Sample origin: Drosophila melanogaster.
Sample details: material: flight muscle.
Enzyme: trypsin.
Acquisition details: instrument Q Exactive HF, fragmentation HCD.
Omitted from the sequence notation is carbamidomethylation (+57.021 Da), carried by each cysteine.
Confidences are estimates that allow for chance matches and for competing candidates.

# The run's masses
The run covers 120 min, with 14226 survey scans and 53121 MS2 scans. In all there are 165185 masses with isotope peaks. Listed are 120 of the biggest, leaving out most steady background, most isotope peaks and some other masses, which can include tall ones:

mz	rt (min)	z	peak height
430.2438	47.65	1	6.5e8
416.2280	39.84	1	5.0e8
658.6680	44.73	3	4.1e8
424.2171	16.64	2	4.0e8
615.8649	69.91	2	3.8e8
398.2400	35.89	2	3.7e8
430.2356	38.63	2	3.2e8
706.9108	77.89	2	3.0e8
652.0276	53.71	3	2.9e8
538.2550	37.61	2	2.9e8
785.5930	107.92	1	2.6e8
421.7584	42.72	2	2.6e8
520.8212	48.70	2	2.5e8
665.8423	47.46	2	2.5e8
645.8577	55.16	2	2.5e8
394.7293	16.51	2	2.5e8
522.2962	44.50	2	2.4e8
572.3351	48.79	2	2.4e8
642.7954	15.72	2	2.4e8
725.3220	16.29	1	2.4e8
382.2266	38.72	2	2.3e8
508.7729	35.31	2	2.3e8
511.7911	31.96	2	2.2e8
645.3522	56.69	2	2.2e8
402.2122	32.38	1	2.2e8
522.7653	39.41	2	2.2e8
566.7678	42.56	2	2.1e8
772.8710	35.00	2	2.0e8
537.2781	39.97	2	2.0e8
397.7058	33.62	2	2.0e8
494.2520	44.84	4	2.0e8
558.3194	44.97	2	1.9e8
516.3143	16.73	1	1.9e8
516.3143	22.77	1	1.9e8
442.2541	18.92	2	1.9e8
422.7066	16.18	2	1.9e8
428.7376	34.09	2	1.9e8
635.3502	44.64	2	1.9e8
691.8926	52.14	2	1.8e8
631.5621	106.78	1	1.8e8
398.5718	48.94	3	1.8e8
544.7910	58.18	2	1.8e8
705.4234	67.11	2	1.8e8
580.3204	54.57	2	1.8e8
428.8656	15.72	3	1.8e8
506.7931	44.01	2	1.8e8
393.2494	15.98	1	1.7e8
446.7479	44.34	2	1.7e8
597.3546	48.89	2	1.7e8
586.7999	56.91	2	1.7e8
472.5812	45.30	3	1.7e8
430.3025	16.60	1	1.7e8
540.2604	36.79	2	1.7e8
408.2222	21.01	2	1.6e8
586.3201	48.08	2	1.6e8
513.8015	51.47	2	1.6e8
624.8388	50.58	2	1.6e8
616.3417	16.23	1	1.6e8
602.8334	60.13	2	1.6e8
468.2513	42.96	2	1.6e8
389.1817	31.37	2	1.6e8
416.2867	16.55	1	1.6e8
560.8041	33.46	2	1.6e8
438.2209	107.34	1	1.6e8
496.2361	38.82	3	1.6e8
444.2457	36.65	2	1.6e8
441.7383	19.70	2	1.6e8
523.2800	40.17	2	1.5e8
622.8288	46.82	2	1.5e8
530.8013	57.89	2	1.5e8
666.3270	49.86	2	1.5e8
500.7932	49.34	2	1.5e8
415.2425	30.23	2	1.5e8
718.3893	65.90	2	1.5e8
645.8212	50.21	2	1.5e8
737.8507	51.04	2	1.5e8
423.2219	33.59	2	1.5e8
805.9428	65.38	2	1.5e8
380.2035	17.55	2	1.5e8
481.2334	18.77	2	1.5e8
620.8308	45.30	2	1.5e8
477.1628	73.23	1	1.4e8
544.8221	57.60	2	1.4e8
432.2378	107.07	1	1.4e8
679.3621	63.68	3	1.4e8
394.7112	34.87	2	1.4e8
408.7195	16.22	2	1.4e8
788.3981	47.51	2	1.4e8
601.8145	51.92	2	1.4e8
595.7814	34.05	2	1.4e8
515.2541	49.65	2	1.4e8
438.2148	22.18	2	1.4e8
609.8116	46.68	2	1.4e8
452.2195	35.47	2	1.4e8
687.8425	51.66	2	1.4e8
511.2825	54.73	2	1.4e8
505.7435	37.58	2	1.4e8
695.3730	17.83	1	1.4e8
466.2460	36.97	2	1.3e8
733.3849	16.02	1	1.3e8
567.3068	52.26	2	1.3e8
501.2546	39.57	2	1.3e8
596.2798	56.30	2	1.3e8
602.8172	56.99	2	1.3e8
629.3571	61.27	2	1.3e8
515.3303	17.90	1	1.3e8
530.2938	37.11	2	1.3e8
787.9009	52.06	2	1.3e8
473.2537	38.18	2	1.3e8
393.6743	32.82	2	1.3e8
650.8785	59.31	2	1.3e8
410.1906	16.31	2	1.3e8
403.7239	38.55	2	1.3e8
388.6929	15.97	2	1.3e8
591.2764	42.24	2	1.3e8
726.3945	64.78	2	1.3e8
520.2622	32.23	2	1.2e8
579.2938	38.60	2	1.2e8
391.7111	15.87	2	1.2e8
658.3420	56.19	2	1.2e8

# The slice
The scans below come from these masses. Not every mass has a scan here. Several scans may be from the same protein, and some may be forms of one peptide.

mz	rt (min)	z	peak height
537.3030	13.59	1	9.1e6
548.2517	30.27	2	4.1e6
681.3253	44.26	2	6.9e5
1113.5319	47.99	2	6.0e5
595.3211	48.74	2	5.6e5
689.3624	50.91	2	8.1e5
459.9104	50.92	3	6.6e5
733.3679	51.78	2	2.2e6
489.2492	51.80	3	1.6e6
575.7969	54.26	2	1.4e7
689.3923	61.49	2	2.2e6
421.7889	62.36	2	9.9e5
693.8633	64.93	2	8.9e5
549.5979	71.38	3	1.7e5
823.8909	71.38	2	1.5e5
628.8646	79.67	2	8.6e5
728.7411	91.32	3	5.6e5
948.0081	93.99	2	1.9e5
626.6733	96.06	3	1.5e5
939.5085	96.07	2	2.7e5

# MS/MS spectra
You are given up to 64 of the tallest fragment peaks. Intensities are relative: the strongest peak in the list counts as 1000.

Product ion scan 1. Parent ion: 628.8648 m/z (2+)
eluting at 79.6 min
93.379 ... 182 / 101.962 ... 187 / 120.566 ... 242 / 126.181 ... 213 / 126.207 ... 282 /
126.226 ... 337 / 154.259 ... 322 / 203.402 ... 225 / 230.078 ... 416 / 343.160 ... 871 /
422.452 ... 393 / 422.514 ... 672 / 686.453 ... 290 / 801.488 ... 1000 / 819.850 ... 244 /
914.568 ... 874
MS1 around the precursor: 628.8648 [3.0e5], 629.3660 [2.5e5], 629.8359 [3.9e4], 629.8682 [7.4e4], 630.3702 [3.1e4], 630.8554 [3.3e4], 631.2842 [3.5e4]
Putative IDs:
  NDLIDVLVSLR	good, 90%
Identified fragments:
686.453	y6
801.488	y7
914.568	y8
230.078	b2
343.160	b3

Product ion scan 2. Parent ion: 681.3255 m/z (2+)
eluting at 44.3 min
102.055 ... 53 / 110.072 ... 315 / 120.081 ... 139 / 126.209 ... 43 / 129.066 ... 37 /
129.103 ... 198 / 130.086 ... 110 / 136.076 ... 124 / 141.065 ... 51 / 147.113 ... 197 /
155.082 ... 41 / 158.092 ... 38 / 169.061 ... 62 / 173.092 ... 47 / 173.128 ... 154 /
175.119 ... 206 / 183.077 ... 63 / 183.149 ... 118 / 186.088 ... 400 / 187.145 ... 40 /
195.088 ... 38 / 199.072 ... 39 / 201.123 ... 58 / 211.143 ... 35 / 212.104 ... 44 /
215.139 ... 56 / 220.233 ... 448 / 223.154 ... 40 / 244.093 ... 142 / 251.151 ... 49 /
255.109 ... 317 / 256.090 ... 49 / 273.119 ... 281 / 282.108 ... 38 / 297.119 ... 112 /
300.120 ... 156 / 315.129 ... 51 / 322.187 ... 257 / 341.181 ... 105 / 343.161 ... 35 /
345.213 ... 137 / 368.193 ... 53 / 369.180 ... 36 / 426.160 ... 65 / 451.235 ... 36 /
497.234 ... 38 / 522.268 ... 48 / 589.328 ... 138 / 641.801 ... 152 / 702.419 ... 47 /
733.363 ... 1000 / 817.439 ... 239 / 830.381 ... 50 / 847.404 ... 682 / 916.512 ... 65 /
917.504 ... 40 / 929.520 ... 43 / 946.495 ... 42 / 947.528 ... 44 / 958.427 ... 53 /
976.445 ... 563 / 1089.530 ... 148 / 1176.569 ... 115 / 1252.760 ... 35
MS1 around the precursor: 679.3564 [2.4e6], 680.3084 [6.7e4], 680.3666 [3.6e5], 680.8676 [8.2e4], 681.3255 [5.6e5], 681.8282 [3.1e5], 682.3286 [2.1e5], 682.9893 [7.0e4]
Putative IDs:
  ANSLENPNAEFR	firm, 99%
Identified fragments:
175.119	y1
322.187	y2
451.235	y3
522.268	y4
733.363	y6
847.404	y7
976.445	y8
1089.530	y9
1176.569	y10
186.088	b2
273.119	b3
830.381	y7-17
958.427	y8-18
169.061	b2-17
255.109	b3-18
256.090	b3-17
368.193	b4-18
369.180	b4-17
497.234	b5-18
158.092	a2
173.128	internal SL-28
201.123	internal SL
212.104	internal NP
244.093	internal EN
297.119	internal NAE-18
315.129	internal NAE
102.055	Imm-E
120.081	Imm-F

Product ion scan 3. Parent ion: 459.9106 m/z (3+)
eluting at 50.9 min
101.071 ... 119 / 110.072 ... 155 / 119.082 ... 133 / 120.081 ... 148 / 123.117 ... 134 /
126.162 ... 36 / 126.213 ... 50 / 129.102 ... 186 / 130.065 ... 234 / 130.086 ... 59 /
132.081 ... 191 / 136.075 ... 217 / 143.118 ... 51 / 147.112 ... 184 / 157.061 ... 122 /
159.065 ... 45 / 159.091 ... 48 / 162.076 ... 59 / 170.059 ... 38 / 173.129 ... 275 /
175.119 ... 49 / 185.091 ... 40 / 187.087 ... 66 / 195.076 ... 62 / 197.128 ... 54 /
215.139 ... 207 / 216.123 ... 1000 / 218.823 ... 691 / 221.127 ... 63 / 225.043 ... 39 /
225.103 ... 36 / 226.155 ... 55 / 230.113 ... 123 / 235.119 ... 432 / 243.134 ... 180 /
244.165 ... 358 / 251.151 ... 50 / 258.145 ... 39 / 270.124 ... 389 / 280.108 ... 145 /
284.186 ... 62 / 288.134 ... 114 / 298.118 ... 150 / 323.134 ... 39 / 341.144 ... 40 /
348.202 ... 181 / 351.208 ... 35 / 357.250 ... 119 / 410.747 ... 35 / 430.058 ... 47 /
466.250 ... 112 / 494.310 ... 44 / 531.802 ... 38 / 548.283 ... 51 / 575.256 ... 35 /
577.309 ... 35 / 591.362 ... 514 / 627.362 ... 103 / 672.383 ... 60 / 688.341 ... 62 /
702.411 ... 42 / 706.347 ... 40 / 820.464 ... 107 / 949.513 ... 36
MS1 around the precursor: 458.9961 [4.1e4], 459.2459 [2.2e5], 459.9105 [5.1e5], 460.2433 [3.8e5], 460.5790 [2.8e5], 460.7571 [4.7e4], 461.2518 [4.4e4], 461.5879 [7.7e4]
Putative IDs:
  EWLETQPHLPK	firm, 99%
Identified fragments:
147.112	y1
244.165	y2
357.250	y3
494.310	y4
591.362	y5
820.464	y7
949.513	y8
531.802	y9^2+
129.102	y1-18
130.086	y1-17
226.155	y2-18
466.250	y8-18^2+
298.118	b2-18
288.134	a2
348.202	internal PHL
101.071	Imm-Q
110.072	Imm-H
159.091	Imm-W

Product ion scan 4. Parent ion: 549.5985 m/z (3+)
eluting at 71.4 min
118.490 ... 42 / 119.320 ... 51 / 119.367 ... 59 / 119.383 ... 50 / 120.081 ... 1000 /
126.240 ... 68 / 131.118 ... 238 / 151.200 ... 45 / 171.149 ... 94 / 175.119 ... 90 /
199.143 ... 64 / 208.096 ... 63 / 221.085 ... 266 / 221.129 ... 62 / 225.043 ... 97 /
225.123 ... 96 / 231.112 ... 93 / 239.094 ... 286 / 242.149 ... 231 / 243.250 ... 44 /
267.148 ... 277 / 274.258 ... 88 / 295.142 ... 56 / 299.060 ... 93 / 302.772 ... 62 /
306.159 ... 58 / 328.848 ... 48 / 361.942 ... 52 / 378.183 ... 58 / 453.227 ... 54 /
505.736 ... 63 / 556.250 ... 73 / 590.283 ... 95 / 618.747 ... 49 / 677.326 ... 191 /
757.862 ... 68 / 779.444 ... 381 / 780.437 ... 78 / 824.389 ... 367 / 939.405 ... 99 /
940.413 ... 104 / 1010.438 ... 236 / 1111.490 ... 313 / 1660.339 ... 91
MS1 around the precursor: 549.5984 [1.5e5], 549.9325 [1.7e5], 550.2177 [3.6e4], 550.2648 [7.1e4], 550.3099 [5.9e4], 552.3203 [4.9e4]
Putative IDs:
  IQFFTADFSHFMR	firm, 99%
Identified fragments:
175.119	y1
306.159	y2
453.227	y3
590.283	y4
677.326	y5
824.389	y6
939.405	y7
1010.438	y8
505.736	y8^2+
1111.490	y9
556.250	y9^2+
242.149	b2
225.123	b2-17
267.148	internal FF-28
295.142	internal FF
120.081	Imm-F
940.413	y7 13C

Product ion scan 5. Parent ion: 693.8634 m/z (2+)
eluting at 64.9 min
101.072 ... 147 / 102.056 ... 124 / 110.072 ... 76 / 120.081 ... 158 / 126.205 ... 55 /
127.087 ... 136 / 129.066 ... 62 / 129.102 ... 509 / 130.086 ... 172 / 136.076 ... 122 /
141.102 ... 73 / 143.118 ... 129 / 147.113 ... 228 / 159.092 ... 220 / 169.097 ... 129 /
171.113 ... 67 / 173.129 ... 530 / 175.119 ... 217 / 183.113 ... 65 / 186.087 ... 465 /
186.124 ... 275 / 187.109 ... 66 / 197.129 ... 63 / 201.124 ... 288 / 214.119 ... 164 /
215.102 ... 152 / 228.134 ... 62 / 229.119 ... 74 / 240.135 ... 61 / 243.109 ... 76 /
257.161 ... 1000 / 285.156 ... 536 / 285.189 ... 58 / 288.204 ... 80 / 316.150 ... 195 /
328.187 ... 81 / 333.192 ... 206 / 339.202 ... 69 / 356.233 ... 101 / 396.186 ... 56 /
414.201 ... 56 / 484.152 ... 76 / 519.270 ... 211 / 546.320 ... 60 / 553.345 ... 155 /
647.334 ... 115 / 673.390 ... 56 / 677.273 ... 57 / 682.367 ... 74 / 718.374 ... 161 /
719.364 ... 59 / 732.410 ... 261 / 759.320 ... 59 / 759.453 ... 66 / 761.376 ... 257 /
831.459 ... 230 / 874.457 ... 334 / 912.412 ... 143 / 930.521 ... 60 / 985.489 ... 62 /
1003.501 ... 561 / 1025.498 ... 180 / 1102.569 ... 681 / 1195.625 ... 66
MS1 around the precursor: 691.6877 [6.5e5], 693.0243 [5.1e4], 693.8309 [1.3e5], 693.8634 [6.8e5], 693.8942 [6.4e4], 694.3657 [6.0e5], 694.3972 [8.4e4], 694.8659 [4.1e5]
Putative IDs:
  AGGVVELNQWWK	firm, 99%
Identified fragments:
147.113	y1
333.192	y2
519.270	y3
647.334	y4
761.376	y5
874.457	y6
1003.501	y7
1102.569	y8
129.066	b2
186.087	b3
285.156	b4
129.102	y1-18
130.086	y1-17
985.489	y7-18
101.072	a2
257.161	a4
214.119	internal GGV
328.187	internal VVE
102.056	Imm-E
159.092	Imm-W

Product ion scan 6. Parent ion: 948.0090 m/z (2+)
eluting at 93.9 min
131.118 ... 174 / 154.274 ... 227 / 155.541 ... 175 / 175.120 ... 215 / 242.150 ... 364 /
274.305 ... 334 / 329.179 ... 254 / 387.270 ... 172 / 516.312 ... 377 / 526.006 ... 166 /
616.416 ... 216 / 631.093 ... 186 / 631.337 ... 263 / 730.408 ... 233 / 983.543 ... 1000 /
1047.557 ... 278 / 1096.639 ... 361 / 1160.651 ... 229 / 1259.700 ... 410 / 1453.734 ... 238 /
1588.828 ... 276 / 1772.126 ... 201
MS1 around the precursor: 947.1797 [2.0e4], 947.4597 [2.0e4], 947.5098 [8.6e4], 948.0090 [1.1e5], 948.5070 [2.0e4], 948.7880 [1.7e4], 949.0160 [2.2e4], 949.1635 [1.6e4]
Putative IDs:
  IQSLEYLAM(+15.99)VVDEVLR picked at isotope +1	firm, 99%
Identified fragments:
175.120	y1
387.270	y3
516.312	y4
631.337	y5
730.408	y6
1047.557	y9
1160.651	y10
242.150	b2
329.179	b3
1096.639	y10-64
1259.700	y11-64

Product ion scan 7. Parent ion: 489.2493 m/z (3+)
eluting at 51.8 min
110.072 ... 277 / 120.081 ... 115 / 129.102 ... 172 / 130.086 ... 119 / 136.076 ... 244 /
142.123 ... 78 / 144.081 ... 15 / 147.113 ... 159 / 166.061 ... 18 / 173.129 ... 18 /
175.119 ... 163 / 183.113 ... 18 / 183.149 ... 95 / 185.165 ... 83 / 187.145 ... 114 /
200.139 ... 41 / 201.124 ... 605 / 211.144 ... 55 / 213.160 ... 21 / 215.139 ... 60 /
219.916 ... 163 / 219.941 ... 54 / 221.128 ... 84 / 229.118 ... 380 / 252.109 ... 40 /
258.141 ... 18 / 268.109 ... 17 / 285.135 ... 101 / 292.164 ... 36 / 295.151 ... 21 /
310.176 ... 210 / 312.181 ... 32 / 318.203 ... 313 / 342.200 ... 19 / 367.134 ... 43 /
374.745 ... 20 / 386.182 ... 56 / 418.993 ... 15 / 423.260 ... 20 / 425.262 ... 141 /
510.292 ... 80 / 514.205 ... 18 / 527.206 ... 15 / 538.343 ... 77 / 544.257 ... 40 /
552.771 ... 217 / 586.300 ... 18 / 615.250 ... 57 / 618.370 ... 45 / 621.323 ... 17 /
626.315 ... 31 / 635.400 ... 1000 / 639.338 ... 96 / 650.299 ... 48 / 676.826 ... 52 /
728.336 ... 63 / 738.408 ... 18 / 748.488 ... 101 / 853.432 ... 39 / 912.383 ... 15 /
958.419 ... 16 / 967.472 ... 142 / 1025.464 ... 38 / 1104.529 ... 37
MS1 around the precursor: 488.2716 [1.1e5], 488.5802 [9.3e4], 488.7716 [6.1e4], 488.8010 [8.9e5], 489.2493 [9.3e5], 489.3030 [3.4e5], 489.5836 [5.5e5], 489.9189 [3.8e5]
Putative IDs:
  ITFHNDVESLYK	firm, 99%
Identified fragments:
147.113	y1
310.176	y2
423.260	y3
510.292	y4
639.338	y5
738.408	y6
853.432	y7
967.472	y8
1104.529	y9
552.771	y9^2+
676.826	y11^2+
215.139	b2
728.336	b6
129.102	y1-18
130.086	y1-17
292.164	y2-18
621.323	y5-18
544.257	y9-17^2+
1025.464	b9-18
187.145	a2
367.134	internal HND
386.182	internal TFH
514.205	internal FHND
110.072	Imm-H
120.081	Imm-F
136.076	Imm-Y

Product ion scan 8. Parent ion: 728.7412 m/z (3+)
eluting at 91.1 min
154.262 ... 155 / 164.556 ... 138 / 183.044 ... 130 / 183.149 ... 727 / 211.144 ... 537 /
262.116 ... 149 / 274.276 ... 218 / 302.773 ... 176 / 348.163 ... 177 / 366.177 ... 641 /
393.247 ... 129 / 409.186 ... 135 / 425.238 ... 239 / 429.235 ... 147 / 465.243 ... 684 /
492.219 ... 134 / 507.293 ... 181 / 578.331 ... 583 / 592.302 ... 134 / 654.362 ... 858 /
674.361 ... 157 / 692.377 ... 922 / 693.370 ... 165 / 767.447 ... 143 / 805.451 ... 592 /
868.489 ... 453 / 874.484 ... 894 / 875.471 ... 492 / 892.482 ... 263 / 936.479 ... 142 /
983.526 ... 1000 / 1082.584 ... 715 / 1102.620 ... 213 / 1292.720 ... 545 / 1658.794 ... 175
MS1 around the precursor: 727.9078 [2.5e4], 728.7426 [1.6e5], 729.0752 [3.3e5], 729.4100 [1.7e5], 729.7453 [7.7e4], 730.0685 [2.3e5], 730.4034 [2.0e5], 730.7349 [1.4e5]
Putative IDs:
  EVHVINISPLVDTIFNFVK	firm, 99%
Identified fragments:
393.247	y3
507.293	y4
654.362	y5
767.447	y6
868.489	y7
983.526	y8
1082.584	y9
1292.720	y11
366.177	b3
465.243	b4
578.331	b5
692.377	b6
805.451	b7
892.482	b8
1102.620	b10
348.163	b3-18
674.361	b6-18
874.484	b8-18
875.471	b8-17
183.149	internal PL-28
211.144	internal PL
262.116	internal FN
409.186	internal FNF
425.238	internal PLVD
429.235	internal LVDT

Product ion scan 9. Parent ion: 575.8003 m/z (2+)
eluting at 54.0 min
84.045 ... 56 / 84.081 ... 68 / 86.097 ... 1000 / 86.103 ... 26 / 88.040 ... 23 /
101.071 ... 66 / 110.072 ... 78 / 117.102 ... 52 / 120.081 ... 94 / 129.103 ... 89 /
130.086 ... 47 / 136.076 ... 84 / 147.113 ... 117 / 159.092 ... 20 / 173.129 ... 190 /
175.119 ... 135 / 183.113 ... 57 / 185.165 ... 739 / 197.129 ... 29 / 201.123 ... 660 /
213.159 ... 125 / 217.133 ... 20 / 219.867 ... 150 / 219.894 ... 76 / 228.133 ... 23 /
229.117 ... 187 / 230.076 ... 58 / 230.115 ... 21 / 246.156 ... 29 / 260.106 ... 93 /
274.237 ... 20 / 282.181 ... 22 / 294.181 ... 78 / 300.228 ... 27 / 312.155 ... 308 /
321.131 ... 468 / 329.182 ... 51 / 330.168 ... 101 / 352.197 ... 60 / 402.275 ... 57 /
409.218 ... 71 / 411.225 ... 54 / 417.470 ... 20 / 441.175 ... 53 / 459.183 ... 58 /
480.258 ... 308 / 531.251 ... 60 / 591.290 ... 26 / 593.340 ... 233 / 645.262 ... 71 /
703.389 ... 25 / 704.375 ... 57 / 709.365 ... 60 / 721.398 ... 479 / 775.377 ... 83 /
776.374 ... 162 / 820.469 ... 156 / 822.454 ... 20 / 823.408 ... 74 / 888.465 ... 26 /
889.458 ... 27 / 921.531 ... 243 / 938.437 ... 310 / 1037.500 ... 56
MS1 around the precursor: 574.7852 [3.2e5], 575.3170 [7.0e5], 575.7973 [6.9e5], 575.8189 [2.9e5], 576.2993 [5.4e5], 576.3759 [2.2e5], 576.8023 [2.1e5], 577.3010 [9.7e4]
Putative IDs:
  LVDNTQWFK	firm, 99%
Identified fragments:
147.113	y1
294.181	y2
480.258	y3
709.365	y5
823.408	y6
938.437	y7
1037.500	y8
213.159	b2
129.103	y1-18
130.086	y1-17
591.290	y4-17
185.165	a2
459.183	internal DNTQ
84.045	Imm-Q-17
84.081	Imm-K-17
86.097	Imm-L/I
88.040	Imm-D
101.071	Imm-Q
120.081	Imm-F
159.092	Imm-W

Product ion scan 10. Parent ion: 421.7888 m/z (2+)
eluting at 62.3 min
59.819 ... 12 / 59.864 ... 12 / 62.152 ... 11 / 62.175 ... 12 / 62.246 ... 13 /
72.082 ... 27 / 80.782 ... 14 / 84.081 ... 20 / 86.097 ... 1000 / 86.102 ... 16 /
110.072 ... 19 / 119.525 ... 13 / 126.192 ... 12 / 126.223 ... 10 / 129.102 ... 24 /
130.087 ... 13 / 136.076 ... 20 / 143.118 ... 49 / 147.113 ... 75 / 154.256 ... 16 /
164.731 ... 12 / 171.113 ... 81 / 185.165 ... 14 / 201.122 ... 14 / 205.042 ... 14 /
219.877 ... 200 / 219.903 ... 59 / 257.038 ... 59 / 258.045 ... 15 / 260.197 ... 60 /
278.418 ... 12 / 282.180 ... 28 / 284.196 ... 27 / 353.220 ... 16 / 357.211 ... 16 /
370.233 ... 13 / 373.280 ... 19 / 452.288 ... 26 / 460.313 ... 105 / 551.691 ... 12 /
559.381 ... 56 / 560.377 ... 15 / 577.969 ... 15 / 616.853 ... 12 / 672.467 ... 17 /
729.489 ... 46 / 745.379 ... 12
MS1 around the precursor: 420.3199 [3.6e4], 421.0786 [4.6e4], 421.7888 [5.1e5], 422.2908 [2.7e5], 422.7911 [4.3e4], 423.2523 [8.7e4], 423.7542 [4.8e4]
Putative IDs:
  LGLVSLLK	firm, 99%
Identified fragments:
147.113	y1
260.197	y2
373.280	y3
460.313	y4
559.381	y5
672.467	y6
729.489	y7
171.113	b2
284.196	b3
129.102	y1-18
130.087	y1-17
452.288	b5-18
143.118	a2
201.122	internal SL
357.211	internal GLVS
72.082	Imm-V
84.081	Imm-K-17
86.097	Imm-L/I

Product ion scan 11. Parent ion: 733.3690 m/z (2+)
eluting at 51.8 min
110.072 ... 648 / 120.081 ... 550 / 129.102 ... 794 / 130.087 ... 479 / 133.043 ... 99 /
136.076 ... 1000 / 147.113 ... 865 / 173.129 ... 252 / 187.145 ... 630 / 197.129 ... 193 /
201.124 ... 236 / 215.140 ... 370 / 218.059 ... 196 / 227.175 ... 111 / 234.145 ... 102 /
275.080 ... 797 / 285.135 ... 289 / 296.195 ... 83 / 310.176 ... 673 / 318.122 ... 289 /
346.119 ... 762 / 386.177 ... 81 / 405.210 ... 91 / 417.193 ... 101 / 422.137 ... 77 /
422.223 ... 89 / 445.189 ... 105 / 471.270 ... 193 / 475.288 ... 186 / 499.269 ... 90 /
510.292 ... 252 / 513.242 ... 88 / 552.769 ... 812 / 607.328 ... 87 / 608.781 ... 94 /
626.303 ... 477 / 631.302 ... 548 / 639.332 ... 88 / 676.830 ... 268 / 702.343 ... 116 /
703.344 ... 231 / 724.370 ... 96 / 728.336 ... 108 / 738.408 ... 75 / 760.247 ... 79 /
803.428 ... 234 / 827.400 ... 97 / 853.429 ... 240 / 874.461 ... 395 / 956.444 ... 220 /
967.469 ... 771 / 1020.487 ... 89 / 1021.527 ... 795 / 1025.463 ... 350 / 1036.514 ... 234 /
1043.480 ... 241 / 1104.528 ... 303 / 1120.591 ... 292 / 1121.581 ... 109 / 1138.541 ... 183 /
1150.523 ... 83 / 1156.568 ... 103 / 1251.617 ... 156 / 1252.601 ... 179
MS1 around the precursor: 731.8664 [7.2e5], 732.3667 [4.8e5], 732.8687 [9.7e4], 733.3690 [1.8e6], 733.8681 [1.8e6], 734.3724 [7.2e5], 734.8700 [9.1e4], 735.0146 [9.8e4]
Same neutral mass as scan 7, at another charge and at about the same time. The peaks in common include that scan's y4, y5, y6, y7, y8, y9, y9^2+ and y11^2+.
Putative IDs:
  ITFHNDVESLYK	firm, 99%
Identified fragments:
147.113	y1
310.176	y2
510.292	y4
639.332	y5
738.408	y6
853.429	y7
967.469	y8
1104.528	y9
552.769	y9^2+
1251.617	y10
626.303	y10^2+
676.830	y11^2+
215.140	b2
499.269	b4
728.336	b6
827.400	b7
956.444	b8
1043.480	b9
1156.568	b10
129.102	y1-18
130.087	y1-17
197.129	b2-18
1025.463	b9-18
513.242	b9-18^2+
1138.541	b10-18
187.145	a2
471.270	a4
724.370	precursor-18^2+
173.129	internal SL-28
201.124	internal SL
285.135	internal FH
110.072	Imm-H
120.081	Imm-F
136.076	Imm-Y
Further peaks fit a co-eluting peptide: CGGAVFAAEQQLSK [z=2] - b2 218.059, y2 234.145, b3 275.080, b4 346.119, b5 445.189, y4 475.288, y7 803.428, y8 874.461, y9 1021.527, y10 1120.591

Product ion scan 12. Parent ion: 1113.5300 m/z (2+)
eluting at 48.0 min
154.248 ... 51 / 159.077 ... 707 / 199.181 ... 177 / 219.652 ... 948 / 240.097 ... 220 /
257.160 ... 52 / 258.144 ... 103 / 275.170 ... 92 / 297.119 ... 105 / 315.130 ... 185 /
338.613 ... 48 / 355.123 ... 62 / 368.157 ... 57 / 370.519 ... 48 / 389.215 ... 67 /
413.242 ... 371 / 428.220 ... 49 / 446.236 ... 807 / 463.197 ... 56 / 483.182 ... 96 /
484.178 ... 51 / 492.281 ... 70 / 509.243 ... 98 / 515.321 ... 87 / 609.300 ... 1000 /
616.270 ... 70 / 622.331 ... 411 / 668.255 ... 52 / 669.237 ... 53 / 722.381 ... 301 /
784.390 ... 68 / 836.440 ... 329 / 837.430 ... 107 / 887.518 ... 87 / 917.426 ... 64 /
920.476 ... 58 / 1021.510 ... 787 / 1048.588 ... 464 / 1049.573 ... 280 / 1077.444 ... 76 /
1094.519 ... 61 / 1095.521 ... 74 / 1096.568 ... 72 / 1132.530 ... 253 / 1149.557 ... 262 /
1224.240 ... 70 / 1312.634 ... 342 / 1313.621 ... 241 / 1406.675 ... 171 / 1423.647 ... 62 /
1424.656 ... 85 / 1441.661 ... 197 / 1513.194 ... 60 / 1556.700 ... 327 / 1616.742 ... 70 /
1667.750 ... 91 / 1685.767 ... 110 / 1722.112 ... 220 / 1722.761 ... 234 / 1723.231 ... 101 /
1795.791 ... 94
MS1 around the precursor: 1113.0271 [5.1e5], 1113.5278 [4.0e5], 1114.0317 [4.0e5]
Putative IDs: unknown

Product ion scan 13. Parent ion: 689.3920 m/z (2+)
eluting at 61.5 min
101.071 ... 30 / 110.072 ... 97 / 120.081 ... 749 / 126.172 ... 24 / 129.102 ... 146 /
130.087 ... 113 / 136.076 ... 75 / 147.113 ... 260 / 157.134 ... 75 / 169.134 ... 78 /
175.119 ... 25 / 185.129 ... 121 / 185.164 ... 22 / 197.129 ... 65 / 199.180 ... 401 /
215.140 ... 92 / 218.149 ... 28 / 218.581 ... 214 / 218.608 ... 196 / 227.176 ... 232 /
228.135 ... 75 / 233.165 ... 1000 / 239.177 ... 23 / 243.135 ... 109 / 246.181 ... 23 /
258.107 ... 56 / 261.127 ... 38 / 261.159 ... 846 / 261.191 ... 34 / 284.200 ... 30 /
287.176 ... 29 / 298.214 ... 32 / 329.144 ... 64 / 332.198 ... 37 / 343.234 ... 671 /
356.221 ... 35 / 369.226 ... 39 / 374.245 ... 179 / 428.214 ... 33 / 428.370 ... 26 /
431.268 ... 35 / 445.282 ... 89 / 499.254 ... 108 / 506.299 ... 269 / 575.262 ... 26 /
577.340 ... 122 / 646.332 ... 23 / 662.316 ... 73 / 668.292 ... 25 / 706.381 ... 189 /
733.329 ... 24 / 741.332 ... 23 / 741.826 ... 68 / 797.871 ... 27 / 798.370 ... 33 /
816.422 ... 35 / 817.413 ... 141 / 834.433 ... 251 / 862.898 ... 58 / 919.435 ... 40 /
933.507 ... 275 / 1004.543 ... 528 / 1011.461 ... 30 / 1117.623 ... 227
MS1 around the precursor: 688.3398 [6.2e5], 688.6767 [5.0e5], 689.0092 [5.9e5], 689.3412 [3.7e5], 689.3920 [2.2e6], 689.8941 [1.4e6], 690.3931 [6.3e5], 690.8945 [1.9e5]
Putative IDs:
  FLIAVQEAYPVK	firm, 99%
Identified fragments:
147.113	y1
246.181	y2
343.234	y3
506.299	y4
577.340	y5
706.381	y6
834.433	y7
933.507	y8
1004.543	y9
1117.623	y10
261.159	b2
374.245	b3
445.282	b4
129.102	y1-18
130.087	y1-17
816.422	y7-18
817.413	y7-17
233.165	a2
157.134	internal IA-28
169.134	internal PV-28
185.129	internal IA
197.129	internal PV
199.180	internal LI-28
227.176	internal LI
228.135	internal VQ
258.107	internal QE
284.200	internal IAV
298.214	internal LIA
329.144	internal QEA
428.214	internal AVQE
101.071	Imm-Q
120.081	Imm-F
136.076	Imm-Y

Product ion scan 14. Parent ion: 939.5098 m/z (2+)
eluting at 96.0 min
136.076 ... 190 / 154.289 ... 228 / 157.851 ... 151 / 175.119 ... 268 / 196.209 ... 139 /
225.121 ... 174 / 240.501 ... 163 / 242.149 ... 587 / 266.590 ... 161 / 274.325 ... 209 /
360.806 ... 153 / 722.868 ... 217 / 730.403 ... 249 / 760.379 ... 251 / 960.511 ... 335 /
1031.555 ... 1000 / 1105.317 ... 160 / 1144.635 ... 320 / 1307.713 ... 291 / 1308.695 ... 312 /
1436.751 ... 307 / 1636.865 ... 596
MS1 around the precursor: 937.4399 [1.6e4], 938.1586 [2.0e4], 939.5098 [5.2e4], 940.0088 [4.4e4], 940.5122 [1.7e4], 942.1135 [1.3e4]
Putative IDs:
  IQSLEYLAMVVDEVLR	firm, 99%
Identified fragments:
175.119	y1
730.403	y6
960.511	y8
1031.555	y9
1144.635	y10
1307.713	y11
1436.751	y12
1636.865	y14
242.149	b2
225.121	b2-17
136.076	Imm-Y

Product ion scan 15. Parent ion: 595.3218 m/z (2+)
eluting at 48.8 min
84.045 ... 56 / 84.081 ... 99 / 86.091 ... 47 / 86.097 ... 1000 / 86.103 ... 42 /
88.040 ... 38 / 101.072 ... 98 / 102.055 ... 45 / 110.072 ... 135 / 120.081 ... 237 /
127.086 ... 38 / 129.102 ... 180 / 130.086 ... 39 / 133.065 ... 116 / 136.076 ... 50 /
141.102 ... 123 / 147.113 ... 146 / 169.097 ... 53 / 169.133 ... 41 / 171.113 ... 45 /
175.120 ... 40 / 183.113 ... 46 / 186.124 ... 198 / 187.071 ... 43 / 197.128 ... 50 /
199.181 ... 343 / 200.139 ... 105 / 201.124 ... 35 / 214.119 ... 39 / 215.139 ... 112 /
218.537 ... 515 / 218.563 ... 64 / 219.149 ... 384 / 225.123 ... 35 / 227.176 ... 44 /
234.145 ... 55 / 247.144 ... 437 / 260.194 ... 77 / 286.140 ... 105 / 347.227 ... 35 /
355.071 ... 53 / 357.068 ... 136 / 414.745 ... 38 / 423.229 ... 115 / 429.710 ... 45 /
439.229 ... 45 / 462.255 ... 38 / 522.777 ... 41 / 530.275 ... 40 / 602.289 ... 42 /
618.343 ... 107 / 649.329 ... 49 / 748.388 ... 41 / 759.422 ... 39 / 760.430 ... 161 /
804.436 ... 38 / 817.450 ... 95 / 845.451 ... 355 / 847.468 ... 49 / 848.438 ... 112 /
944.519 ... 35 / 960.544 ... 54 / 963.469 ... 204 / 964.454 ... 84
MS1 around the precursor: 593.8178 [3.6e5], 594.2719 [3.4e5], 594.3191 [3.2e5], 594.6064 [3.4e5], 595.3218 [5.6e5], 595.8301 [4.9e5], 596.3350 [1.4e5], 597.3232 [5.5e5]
Putative IDs:
  LLDTEGVDISK	firm, 99%
Identified fragments:
147.113	y1
234.145	y2
347.227	y3
462.255	y4
618.343	y6
848.438	y8
963.469	y9
227.176	b2
129.102	y1-18
130.086	y1-17
199.181	a2
286.140	internal EGV
84.045	Imm-E-18
84.081	Imm-K-17
86.097	Imm-L/I
88.040	Imm-D
102.055	Imm-E

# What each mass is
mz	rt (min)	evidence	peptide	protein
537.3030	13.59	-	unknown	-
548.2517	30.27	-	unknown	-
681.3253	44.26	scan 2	ANSLENPNAEFR	Cyp6g1
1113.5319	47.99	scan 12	unknown	-
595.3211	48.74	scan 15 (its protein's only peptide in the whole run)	LLDTEGVDISK	Ced-12 (rests on one peptide)
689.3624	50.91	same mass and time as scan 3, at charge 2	EWLETQPHLPK	RE58223p (Q7JRE6)
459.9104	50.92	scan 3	EWLETQPHLPK	RE58223p (Q7JRE6)
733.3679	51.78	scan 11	ITFHNDVESLYK	RE58223p (Q7JRE6)
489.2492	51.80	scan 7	ITFHNDVESLYK	RE58223p (Q7JRE6)
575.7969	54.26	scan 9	LVDNTQWFK	RE58223p (Q7JRE6)
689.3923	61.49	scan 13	FLIAVQEAYPVK	RE58223p (Q7JRE6)
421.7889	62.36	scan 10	LGLVSLLK	Cyp6g1
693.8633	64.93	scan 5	AGGVVELNQWWK	RE58223p (Q7JRE6)
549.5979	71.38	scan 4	IQFFTADFSHFMR	Cyp6g1
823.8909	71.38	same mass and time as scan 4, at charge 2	IQFFTADFSHFMR	Cyp6g1
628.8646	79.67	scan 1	NDLIDVLVSLR	Cyp6g1
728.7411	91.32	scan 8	EVHVINISPLVDTIFNFVK	RE58223p (Q7JRE6)
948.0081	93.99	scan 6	IQSLEYLAM(+15.99)VVDEVLR picked at isotope +1	Cyp6g1
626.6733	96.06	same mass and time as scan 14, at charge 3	IQSLEYLAMVVDEVLR	Cyp6g1
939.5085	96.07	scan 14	IQSLEYLAMVVDEVLR	Cyp6g1

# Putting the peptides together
- Scans 1, 2, 4, 6, 10 and 14: 5 peptides of Cytochrome P450 6g1 (Cyp6g1, Q9V674). These scans cover residues 200-211, 243-255, 273-283, 358-373 and 470-477 of its 524 residues.
- Scans 3, 5, 7, 8, 9, 11 and 13: 6 peptides of RE58223p (CG2663, Q7JRE6). These scans cover residues 43-53, 189-200, 203-221, 232-243, 258-269 and 272-280 of its 315 residues.